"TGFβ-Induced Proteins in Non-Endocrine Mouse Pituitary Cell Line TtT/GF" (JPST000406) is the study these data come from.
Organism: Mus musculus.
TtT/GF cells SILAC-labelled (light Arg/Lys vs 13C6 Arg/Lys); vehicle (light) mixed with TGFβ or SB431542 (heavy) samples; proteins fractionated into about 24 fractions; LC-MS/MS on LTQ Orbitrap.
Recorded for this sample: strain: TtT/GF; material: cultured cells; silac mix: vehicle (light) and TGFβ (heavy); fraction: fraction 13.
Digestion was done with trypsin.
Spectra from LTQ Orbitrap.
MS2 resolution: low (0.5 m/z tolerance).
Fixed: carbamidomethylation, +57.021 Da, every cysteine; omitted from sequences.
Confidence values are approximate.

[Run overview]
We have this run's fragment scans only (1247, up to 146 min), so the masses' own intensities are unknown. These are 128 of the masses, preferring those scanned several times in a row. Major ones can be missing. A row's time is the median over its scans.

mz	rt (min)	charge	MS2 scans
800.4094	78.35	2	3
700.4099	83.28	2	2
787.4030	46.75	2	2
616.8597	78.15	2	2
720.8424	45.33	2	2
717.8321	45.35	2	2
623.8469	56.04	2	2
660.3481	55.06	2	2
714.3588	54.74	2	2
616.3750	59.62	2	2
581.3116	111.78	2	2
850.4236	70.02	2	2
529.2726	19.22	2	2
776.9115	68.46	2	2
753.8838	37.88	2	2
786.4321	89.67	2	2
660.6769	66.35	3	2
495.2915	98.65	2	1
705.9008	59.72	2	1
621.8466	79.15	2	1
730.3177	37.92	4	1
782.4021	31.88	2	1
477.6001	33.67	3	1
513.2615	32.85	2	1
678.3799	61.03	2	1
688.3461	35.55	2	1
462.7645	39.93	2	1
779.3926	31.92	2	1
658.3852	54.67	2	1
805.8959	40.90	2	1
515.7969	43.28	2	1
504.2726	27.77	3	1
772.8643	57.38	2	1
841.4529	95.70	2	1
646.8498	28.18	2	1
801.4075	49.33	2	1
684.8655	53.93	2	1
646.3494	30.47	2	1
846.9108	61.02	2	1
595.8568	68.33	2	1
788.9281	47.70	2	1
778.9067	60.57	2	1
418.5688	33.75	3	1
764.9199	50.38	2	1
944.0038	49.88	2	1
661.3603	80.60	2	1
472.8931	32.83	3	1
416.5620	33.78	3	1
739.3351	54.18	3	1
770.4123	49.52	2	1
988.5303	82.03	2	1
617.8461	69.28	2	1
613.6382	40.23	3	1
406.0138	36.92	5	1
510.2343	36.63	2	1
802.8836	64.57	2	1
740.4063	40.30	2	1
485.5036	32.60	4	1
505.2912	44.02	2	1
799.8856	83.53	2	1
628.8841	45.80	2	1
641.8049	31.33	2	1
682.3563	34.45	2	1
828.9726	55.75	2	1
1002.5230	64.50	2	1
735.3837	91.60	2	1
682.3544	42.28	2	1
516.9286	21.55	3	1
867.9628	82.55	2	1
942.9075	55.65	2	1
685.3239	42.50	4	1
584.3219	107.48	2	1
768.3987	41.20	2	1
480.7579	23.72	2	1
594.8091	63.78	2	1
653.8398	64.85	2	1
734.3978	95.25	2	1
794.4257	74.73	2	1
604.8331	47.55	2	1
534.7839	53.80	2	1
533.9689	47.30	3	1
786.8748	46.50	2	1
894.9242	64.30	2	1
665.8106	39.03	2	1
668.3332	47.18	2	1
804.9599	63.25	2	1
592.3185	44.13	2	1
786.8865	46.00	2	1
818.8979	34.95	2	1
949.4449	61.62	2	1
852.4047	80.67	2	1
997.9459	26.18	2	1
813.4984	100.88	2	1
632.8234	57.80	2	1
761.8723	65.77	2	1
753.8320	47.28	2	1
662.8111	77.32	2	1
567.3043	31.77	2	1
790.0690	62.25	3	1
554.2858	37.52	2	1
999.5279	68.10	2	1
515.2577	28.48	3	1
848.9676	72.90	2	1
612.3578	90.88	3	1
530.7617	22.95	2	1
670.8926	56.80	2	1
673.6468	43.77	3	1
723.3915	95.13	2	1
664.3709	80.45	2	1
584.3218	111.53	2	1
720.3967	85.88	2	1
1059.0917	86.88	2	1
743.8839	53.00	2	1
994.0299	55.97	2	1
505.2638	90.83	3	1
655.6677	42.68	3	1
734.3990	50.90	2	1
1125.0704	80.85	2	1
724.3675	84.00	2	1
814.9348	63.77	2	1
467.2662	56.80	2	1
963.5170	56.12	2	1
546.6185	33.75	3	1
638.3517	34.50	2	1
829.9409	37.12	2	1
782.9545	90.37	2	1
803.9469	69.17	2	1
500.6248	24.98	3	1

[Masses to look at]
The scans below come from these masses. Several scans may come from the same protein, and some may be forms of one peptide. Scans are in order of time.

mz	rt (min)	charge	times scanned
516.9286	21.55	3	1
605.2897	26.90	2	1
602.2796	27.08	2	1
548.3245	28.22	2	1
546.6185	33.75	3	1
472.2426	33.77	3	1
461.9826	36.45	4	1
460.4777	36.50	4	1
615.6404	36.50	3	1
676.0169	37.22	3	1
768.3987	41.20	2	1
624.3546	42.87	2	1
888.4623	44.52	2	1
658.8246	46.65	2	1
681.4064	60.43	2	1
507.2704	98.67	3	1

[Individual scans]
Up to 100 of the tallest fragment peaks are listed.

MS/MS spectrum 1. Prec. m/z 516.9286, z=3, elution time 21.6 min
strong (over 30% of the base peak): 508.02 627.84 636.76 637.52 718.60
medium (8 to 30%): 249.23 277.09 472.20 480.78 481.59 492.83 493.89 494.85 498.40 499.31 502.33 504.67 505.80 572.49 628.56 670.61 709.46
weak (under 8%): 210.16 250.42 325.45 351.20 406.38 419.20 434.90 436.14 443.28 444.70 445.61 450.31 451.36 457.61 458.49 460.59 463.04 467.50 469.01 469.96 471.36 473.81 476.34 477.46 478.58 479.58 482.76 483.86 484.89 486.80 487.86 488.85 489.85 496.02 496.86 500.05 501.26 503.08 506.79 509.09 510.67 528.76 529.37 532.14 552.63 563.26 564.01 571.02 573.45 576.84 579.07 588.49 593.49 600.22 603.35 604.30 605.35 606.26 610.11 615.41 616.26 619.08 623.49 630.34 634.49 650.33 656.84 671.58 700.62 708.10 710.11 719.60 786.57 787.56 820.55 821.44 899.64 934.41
Peak identities: 210.16 = y2 | 476.34 = y4 | 563.26 = y5 | 650.33 = y6 | 820.55 = y8 | 572.49 = y11 2+ | 636.76 = y12 2+ | 718.60 = y13 2+ | 277.09 = b2 | 630.34 = b5 | 493.89 = b9 2+ | 670.61 = b12 2+ | 627.84 = y12-H2O 2+ | 709.46 = y13-H2O 2+ | 249.23 = a2 or y7-H2O 3+ | 821.44 = y8 M+1
Peptide candidates:
1. IYESHVGISSHEGK(+6) (99%)
From: 1,4-alpha-glucan-branching enzyme (Gbe1, Q9D6Y9)

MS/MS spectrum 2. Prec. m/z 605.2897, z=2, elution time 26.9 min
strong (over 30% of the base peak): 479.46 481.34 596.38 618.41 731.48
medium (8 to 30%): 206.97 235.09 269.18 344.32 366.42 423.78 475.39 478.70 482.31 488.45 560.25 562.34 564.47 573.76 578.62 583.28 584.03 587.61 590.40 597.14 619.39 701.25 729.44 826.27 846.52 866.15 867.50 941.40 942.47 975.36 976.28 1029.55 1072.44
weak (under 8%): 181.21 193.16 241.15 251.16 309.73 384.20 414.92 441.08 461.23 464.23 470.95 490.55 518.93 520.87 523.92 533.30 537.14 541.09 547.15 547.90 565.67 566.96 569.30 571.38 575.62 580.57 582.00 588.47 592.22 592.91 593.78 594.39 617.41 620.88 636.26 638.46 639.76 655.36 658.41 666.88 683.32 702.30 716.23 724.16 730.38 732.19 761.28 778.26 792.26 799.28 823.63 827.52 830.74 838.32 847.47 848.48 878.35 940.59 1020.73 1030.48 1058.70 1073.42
Peak identities: 181.21 = y1 | 344.32 = y2 | 481.34 = y3 | 618.41 = y4 | 731.48 = y5 | 366.42 = y5 2+ | 846.52 = y6 | 423.78 = y6 2+ | 488.45 = y7 2+ | 235.09 = b2 | 729.44 = b6 | 1029.55 = b8 | 461.23 = b4-H2O | 479.46 = y7-H2O 2+ or b4 | 596.38 = precursor-H2O 2+ | 482.31 = y3 M+1 | 619.39 = y4 M+1 | 730.38 = b6 M+1 | 847.47 = y6 M+1 | 1030.48 = b8 M+1
Peptide candidates:
1. SFEDIHHYR(+6) (99%)
From: GTPase KRas (Kras, P32883)

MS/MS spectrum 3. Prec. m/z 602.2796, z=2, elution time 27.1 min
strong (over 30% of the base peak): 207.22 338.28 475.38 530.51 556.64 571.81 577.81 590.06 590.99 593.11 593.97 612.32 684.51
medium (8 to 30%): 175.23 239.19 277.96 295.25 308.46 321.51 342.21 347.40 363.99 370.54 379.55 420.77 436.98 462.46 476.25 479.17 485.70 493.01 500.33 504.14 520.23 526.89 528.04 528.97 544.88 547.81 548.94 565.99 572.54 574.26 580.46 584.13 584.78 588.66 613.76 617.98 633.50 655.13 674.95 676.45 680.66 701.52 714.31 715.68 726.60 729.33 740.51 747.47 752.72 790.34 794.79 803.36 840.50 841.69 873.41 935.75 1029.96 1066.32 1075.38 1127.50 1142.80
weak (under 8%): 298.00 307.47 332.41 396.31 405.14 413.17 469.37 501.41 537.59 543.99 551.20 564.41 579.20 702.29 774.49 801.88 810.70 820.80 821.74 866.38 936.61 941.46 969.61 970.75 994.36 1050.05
Compared with scan 2, the neutral mass is about 6.02 Da lighter. The peaks in common include that scan's b6. Shifted by that mass: scan 2's y1 to 175.23, y2 to 338.28, y3 to 475.38, y4 to 612.32, y6 to 840.50.
Peak identities: 175.23 = y1 | 338.28 = y2 | 475.38 = y3 | 612.32 = y4 | 840.50 = y6 | 420.77 = y6 2+ | 969.61 = y7 | 479.17 = b4 | 729.33 = b6 | 866.38 = b7 | 574.26 = b5-H2O | 207.22 = a2 | 564.41 = a5 | 593.11 = precursor-H2O 2+ | 476.25 = y3 M+1
Peptide candidates:
1. SFEDIHHYR (99%)
From: GTPase KRas (Kras, P32883)

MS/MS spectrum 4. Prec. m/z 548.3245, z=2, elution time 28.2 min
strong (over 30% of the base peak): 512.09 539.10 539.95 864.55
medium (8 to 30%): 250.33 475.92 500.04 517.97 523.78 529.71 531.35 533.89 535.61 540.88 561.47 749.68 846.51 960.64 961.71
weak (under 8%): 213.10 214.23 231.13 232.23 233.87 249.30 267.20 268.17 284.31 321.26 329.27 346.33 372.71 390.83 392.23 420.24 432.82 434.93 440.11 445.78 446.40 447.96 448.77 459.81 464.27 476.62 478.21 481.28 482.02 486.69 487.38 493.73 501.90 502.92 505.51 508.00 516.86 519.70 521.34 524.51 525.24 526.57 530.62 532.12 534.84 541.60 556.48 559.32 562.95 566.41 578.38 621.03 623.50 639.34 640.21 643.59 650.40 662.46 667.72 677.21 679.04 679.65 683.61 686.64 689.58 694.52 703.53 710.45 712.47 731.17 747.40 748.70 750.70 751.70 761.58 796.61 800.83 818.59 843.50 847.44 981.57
Peak identities: 250.33 = y2 | 535.61 = y5 | 749.68 = y7 | 864.55 = y8 | 961.71 = y9 | 446.40 = b4 | 561.47 = b5 | 846.51 = b8 | 214.23 = b2-H2O | 539.10 = precursor-H2O 2+ | 750.70 = y7 M+1 | 847.44 = b8 M+1
Peptide candidates:
1. K(+6)PDVDITAPK(+6) (98%)
From: AHNAK nucleoprotein (Ahnak, E9Q616)

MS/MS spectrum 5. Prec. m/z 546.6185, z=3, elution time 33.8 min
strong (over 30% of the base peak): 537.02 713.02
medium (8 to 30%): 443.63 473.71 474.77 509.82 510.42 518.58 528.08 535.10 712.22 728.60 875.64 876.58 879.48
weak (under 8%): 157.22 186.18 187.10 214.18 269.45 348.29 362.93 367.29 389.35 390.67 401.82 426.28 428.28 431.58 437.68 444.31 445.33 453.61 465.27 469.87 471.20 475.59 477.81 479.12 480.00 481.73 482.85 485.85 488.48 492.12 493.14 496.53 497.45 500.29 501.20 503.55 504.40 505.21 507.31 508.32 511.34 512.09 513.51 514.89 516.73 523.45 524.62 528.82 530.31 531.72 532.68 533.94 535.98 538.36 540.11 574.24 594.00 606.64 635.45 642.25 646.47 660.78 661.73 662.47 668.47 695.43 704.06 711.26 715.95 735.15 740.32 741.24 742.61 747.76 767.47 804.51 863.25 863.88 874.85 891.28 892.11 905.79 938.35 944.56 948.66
Peak identities: 389.35 = y3 | 518.58 = y4 | 646.47 = y5 | 537.02 = y9 2+ | 713.02 = y12 2+ | 214.18 = b2 | 879.48 = b8
Peptide candidates:
1. NVTHIDQALQEAHR(+6) (99%)
From: 2-methoxy-6-polyprenyl-1,4-benzoquinol methylase, mitochondrial (Coq5, Q9CXI0)

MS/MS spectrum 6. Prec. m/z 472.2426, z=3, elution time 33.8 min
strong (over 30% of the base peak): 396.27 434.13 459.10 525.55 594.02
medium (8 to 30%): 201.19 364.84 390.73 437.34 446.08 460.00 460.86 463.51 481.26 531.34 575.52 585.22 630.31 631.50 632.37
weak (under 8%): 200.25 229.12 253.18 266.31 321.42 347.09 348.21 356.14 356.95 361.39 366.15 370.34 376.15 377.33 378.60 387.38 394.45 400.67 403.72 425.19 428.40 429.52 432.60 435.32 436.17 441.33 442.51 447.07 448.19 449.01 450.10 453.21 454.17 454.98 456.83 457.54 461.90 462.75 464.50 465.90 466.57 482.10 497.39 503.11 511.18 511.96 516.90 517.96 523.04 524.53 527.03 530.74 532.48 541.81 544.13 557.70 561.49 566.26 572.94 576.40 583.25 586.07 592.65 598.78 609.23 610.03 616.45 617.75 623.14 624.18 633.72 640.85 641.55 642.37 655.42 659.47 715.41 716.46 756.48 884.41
Peak identities: 531.34 = y4 | 659.47 = y5 | 525.55 = y8 2+ | 594.02 = y9 2+ | 396.27 = y9 3+ | 434.13 = y10 3+ | 229.12 = b2 | 366.15 = b3 | 481.26 = b4 | 609.23 = b5 | 756.48 = b6 | 884.41 = b7 | 575.52 = b9 2+ | 201.19 = a2 | 482.10 = b4 M+1 | 532.48 = y4 M+1 | 610.03 = b5 M+1
Peptide candidates:
1. DLHDQFQHQLK(+6) (99%)
From: Vacuolar protein sorting-associated protein 11 homolog (Vps11, Q91W86)

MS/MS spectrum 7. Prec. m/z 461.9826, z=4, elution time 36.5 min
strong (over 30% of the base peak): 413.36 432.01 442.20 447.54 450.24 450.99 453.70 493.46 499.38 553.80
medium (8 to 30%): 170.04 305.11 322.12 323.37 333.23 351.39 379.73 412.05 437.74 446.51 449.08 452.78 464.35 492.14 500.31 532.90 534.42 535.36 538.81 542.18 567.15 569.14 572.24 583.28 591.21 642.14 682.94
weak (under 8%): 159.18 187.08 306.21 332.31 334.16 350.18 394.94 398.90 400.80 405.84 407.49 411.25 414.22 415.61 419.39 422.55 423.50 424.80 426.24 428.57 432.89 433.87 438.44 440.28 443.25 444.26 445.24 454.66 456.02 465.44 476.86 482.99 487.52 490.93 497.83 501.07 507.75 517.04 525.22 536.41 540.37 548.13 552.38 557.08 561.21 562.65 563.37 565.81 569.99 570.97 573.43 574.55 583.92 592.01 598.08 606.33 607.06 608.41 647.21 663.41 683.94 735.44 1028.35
Peak identities: 351.39 = y3 | 464.35 = y4 | 535.36 = y5 | 663.41 = y6 | 569.14 = y10 2+ | 379.73 = y10 3+ | 413.36 = y11 3+ | 553.80 = y14 3+ | 350.18 = b2 | 437.74 = b10 3+ | 333.23 = y3-H2O | 322.12 = a2 | 499.38 = y13 3+ or b12 3+ | 465.44 = y4 M+1 | 536.41 = y5 M+1
Peptide candidates:
1. WYEETHAQHQALGIR(+6) (99%)
From: Microtubule-associated protein 1S (Map1s, Q8C052)

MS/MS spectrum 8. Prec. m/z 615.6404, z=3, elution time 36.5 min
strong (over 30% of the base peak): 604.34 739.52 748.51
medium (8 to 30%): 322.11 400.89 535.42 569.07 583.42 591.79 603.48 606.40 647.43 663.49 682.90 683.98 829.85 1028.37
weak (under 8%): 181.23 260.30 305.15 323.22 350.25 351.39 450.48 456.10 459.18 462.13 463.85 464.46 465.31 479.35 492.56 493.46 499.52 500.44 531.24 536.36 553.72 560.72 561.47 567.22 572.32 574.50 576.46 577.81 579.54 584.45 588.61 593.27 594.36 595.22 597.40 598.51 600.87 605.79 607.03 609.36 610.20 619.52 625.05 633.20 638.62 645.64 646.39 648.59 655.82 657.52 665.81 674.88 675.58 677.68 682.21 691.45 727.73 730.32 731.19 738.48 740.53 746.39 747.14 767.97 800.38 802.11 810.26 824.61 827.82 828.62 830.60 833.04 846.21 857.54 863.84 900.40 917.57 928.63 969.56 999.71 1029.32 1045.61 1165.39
The same neutral mass as scan 7, at another charge and at about the same time. Recurring here: scan 7's b2, y4, y5, y6 and y10 2+.
Peak identities: 464.46 = y4 | 535.42 = y5 | 663.49 = y6 | 400.89 = y7 2+ | 500.44 = y9 2+ | 569.07 = y10 2+ | 619.52 = y11 2+ | 683.98 = y12 2+ | 748.51 = y13 2+ | 829.85 = y14 2+ | 350.25 = b2 | 591.79 = b9 2+ | 655.82 = b10 2+ | 833.04 = b14 2+ | 322.11 = a2 | 465.31 = y4 M+1 | 536.36 = y5 M+1
Peptide candidates:
1. WYEETHAQHQALGIR(+6) (99%)
From: Microtubule-associated protein 1S (Map1s, Q8C052)

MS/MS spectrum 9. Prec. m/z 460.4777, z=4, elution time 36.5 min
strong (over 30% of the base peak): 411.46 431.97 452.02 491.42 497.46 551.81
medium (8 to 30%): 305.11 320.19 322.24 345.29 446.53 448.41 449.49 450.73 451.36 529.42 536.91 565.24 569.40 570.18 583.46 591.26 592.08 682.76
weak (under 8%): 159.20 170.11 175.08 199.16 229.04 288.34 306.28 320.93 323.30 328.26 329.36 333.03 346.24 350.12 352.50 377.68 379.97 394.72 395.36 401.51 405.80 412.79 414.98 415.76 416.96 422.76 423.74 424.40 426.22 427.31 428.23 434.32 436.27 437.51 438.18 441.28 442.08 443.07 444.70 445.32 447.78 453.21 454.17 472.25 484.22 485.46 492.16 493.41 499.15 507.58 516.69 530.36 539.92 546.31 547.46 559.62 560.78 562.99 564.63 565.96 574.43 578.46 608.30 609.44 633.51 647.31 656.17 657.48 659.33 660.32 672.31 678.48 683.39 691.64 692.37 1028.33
Against scan 8, this peptide measures about 6.02 Da lighter. The peaks in common include that scan's b2. Moved by the same mass: scan 8's y5 to 529.42, y6 to 657.48.
Peak identities: 175.08 = y1 | 288.34 = y2 | 345.29 = y3 | 529.42 = y5 | 657.48 = y6 | 411.46 = y11 3+ | 551.81 = y14 3+ | 350.12 = b2 | 608.30 = b4 | 491.42 = y13-H2O 3+ | 322.24 = a2 | 497.46 = y9 2+ or y13 3+ | 682.76 = b11-NH3 2+ or b11-H2O 2+ | 530.36 = y5 M+1 | 609.44 = b4 M+1
Peptide candidates:
1. WYEETHAQHQALGIR (99%)
From: Microtubule-associated protein 1S (Map1s, Q8C052)

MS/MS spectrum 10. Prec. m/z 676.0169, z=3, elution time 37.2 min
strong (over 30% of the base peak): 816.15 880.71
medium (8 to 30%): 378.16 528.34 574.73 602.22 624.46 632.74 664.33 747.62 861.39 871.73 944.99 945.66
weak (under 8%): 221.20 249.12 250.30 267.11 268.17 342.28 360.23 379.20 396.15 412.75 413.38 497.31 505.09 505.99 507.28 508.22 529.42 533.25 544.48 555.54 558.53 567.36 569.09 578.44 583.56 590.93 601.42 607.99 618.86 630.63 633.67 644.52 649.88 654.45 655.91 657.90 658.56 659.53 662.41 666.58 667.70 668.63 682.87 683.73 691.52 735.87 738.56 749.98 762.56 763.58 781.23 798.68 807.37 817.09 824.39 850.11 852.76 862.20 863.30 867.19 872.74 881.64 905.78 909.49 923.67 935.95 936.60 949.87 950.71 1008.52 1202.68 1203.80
Peak identities: 528.34 = y4 | 691.52 = y5 | 762.56 = y6 | 861.39 = y7 | 1202.68 = y10 | 602.22 = y10 2+ | 682.87 = y11 2+ | 747.62 = y12 2+ | 816.15 = y13 2+ | 880.71 = y14 2+ | 944.99 = y15 2+ | 267.11 = b2 | 396.15 = b3 | 662.41 = b5 | 824.39 = b6 | 412.75 = b6 2+ | 583.56 = b9 2+ | 632.74 = b10 2+ | 668.63 = b11 2+ | 749.98 = b12 2+ | 867.19 = b14 2+ | 923.67 = b15 2+ | 871.73 = y14-H2O 2+ | 249.12 = b2-H2O | 378.16 = b3-H2O | 574.73 = b9-NH3 2+ or b9-H2O 2+ | 379.20 = b3-H2O M+1 | 529.42 = y4 M+1 | 763.58 = y6 M+1 | 862.20 = y7 M+1 | 1203.80 = y10 M+1
Peptide candidates:
1. HEEHER(+6)PPFVAYPHLR(+6) (99%)
From: Cytochrome c oxidase subunit 6A1, mitochondrial (Cox6a1, P43024)

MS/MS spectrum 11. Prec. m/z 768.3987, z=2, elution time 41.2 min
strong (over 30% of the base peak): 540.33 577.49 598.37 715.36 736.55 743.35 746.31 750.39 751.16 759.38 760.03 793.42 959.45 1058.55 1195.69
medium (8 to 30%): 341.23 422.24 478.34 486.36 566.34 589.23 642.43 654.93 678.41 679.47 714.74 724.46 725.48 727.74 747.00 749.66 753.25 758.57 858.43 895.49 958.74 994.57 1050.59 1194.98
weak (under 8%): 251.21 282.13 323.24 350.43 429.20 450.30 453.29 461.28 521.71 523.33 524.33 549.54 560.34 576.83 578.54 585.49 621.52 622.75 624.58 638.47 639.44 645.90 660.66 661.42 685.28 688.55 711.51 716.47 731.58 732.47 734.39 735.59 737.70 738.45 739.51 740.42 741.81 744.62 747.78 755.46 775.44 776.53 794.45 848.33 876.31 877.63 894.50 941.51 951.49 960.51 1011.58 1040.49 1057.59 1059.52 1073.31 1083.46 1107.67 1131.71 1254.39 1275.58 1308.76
Peak identities: 282.13 = y2 | 429.20 = y3 | 486.36 = y4 | 585.49 = y5 | 642.43 = y6 | 743.35 = y7 | 858.43 = y8 | 959.45 = y9 | 1058.55 = y10 | 1195.69 = y11 | 598.37 = y11 2+ | 1308.76 = y12 | 654.93 = y12 2+ | 341.23 = b3 | 478.34 = b4 | 577.49 = b5 | 678.41 = b6 | 793.42 = b7 | 894.50 = b8 | 951.49 = b9 | 1050.59 = b10 | 1107.67 = b11 | 941.51 = y9-H2O | 1040.49 = y10-H2O | 323.24 = b3-H2O | 461.28 = b4-NH3 | 560.34 = b5-NH3 | 775.44 = b7-H2O | 450.30 = a4 | 759.38 = precursor-H2O 2+ | 578.54 = b5 M+1 | 794.45 = b7 M+1 | 960.51 = y9 M+1 | 1059.52 = y10 M+1
Peptide candidates:
1. NLLHVTDTGVGM(ox)TR(+6) (99%)
From: Endoplasmin (Hsp90b1, P08113)

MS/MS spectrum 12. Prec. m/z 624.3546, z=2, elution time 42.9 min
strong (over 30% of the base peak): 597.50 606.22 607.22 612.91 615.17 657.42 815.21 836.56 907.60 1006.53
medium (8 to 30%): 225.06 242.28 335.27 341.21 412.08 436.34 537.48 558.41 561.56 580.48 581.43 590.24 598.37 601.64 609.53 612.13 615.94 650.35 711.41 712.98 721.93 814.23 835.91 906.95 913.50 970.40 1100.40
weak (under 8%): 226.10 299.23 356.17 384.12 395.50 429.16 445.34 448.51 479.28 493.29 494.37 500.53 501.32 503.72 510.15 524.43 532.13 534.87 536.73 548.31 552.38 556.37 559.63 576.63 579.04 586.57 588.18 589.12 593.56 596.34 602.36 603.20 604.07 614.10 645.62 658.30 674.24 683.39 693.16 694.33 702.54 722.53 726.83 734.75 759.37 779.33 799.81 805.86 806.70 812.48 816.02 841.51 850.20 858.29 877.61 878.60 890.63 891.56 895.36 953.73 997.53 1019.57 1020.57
Peak identities: 335.27 = y3 | 436.34 = y4 | 537.48 = y5 | 650.35 = y6 | 836.56 = y8 | 907.60 = y9 | 1006.53 = y10 | 242.28 = b2 | 341.21 = b3 | 412.08 = b4 | 711.41 = b7 | 812.48 = b8 | 913.50 = b9 | 970.40 = b10 | 225.06 = b2-NH3 | 580.48 = b6-H2O | 615.17 = precursor-H2O 2+
Peptide candidates:
1. LQVAGEITTGPR(+6) (99%)
From: Electrogenic aspartate/glutamate antiporter SLC25A12, mitochondrial (Slc25a12, Q8BH59) (or a close relative)

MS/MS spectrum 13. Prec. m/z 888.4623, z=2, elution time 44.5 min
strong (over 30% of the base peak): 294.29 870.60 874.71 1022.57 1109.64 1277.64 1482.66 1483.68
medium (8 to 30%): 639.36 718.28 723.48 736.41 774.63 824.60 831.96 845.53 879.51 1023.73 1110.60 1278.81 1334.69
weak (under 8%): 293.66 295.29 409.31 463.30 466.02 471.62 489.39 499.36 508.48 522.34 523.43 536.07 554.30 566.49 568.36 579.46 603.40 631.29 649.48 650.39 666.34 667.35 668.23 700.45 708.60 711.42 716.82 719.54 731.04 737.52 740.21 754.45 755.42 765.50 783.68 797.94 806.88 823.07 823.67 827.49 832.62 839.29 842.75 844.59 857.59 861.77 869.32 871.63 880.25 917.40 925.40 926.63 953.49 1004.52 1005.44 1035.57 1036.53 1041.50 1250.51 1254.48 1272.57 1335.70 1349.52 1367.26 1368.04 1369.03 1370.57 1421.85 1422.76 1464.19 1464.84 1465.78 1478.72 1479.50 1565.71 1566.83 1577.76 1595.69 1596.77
Peak identities: 294.29 = y2 | 409.31 = y3 | 508.48 = y4 | 579.46 = y5 | 666.34 = y6 | 723.48 = y7 | 824.60 = y8 | 463.30 = y9 2+ | 1022.57 = y10 | 1109.64 = y11 | 1277.64 = y13 | 1334.69 = y14 | 1421.85 = y15 | 711.42 = y15 2+ | 1478.72 = y16 | 831.96 = y18 2+ | 499.36 = b6 | 667.35 = b8 | 754.45 = b9 | 1110.60 = b13 | 1482.66 = b17 | 1004.52 = y10-H2O | 774.63 = y17-H2O 2+ | 736.41 = b9-H2O | 1035.57 = b12-H2O | 1577.76 = b18-H2O | 568.36 = a7 | 639.36 = a8 or y13 2+ | 879.51 = precursor-H2O 2+ | 737.52 = b9-H2O M+1 | 755.42 = b9 M+1 | 1005.44 = y10-H2O M+1 | 1023.73 = y10 M+1 | 1036.53 = b12-H2O M+1 | 1278.81 = y13 M+1 | 1335.70 = y14 M+1 | 1422.76 = y15 M+1 | 1483.68 = b17 M+1
Peptide candidates:
1. LPSGSGPASPTTGSAVDIR(+6) (99%)
From: AHNAK nucleoprotein (Ahnak, E9Q616)

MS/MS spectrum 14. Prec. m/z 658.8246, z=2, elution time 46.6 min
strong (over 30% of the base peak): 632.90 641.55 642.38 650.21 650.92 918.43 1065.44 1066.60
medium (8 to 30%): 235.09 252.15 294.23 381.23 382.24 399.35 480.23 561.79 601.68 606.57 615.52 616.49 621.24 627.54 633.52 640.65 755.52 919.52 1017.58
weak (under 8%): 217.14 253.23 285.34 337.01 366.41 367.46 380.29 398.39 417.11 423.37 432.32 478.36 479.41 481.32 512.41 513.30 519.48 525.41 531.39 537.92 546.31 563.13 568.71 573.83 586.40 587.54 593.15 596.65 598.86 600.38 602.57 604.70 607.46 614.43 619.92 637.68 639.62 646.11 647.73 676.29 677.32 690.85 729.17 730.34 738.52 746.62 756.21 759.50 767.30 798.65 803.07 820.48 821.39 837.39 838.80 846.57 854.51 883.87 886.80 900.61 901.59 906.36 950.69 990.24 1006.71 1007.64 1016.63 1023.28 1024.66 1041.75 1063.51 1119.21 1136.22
Peak identities: 294.23 = y2 | 423.37 = y3 | 480.23 = y4 | 627.54 = y5 | 755.52 = y6 | 918.43 = y7 | 1065.44 = y8 | 601.68 = y9 2+ | 252.15 = b2 | 399.35 = b3 | 837.39 = b6 | 1023.28 = b8 | 235.09 = b2-NH3 | 381.23 = b3-H2O | 650.21 = precursor-H2O 2+ | 481.32 = y4 M+1 | 919.52 = y7 M+1 | 1066.60 = y8 M+1
Peptide candidates:
1. NHFYQFGEIR(+6) (99%)
From: Pre-mRNA-splicing factor RBM22 (Rbm22, Q8BHS3)

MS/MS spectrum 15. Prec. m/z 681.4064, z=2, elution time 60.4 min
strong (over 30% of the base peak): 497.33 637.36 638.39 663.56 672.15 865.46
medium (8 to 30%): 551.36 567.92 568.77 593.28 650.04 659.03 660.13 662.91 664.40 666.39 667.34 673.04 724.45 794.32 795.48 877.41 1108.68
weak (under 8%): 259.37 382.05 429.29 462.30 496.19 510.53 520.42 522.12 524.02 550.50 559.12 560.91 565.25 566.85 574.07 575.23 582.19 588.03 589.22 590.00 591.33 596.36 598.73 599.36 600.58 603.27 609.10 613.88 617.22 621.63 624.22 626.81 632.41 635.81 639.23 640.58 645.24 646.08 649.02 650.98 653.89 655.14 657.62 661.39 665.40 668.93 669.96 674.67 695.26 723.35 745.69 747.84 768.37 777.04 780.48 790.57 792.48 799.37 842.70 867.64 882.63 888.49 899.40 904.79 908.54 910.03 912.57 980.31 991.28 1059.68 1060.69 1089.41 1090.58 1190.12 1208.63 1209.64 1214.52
Peak identities: 497.33 = y4 | 667.34 = y6 | 724.45 = y7 | 908.54 = y9 | 638.39 = b6 | 794.32 = b8 | 865.46 = b9 | 1108.68 = b11 | 1209.64 = b12 | 551.36 = y5-NH3 | 1090.58 = b11-H2O | 672.15 = precursor-H2O 2+ | 639.23 = b6 M+1
Peptide candidates:
1. IVQLLAGVADQTK(+6) (99%)
From: Electrogenic aspartate/glutamate antiporter SLC25A12, mitochondrial (Slc25a12, Q8BH59)

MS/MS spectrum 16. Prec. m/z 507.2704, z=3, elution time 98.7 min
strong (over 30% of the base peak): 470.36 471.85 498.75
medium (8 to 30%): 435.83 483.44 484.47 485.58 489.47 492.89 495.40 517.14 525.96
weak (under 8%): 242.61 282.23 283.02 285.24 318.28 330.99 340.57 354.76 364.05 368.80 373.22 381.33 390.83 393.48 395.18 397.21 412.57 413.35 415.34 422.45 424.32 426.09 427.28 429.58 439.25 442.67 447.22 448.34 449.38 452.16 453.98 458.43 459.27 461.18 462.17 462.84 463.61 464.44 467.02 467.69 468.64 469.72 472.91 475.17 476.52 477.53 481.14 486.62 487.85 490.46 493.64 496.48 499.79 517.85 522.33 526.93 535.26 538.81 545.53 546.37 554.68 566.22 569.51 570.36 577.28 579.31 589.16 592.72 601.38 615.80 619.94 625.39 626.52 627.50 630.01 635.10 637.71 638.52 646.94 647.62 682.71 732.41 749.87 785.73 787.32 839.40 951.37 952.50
Against scan 11, the neutral mass is about 15.99 Da lighter. Shared peaks include scan 11's b9. Shifted by that mass, divided by the ion's charge: that scan's y4 to 470.36, y12 2+ to 646.94.
Peak identities: 470.36 = y4 | 471.85 = y9 2+ | 646.94 = y12 2+ | 951.37 = b9 | 525.96 = b10 2+ | 517.14 = b10-H2O 2+ or b10-NH3 2+ | 952.50 = b9 M+1
Peptide candidates:
1. NLLHVTDTGVGMTR(+6) (98%)
From: Endoplasmin (Hsp90b1, P08113)

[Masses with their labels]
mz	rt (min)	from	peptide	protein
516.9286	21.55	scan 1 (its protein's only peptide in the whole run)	IYESHVGISSHEGK(+6)	Gbe1 (rests on one peptide)
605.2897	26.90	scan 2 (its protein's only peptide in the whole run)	SFEDIHHYR(+6)	Kras (rests on one peptide)
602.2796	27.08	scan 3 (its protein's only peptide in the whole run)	SFEDIHHYR	Kras (rests on one peptide)
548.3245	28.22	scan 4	K(+6)PDVDITAPK(+6)	Ahnak
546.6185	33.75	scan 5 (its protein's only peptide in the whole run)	NVTHIDQALQEAHR(+6)	Coq5 (rests on one peptide)
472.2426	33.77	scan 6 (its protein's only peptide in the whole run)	DLHDQFQHQLK(+6)	Vps11 (rests on one peptide)
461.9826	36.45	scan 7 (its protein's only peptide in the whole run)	WYEETHAQHQALGIR(+6)	Map1s (rests on one peptide)
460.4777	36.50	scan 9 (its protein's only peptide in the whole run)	WYEETHAQHQALGIR	Map1s (rests on one peptide)
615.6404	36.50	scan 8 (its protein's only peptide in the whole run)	WYEETHAQHQALGIR(+6)	Map1s (rests on one peptide)
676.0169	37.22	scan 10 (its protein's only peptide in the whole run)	HEEHER(+6)PPFVAYPHLR(+6)	Cox6a1 (rests on one peptide)
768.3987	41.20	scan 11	NLLHVTDTGVGM(ox)TR(+6)	Hsp90b1
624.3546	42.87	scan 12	LQVAGEITTGPR(+6)	Slc25a12 (or a close relative)
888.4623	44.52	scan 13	LPSGSGPASPTTGSAVDIR(+6)	Ahnak
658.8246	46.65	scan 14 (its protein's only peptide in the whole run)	NHFYQFGEIR(+6)	Rbm22 (rests on one peptide)
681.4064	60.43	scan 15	IVQLLAGVADQTK(+6)	Slc25a12
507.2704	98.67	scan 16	NLLHVTDTGVGMTR(+6)	Hsp90b1

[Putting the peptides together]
- Scans 4 and 13: 2 peptides of AHNAK nucleoprotein (Ahnak, E9Q616). These scans cover residues 209-227 and 3103-3112 of its 5656 residues.
- Scans 12 and 15: 2 peptides of Electrogenic aspartate/glutamate antiporter SLC25A12, mitochondrial (Slc25a12, Q8BH59). These scans cover residues 56-68 and 454-465 of its 677 residues. 1 of the peptides could also come from a close relative.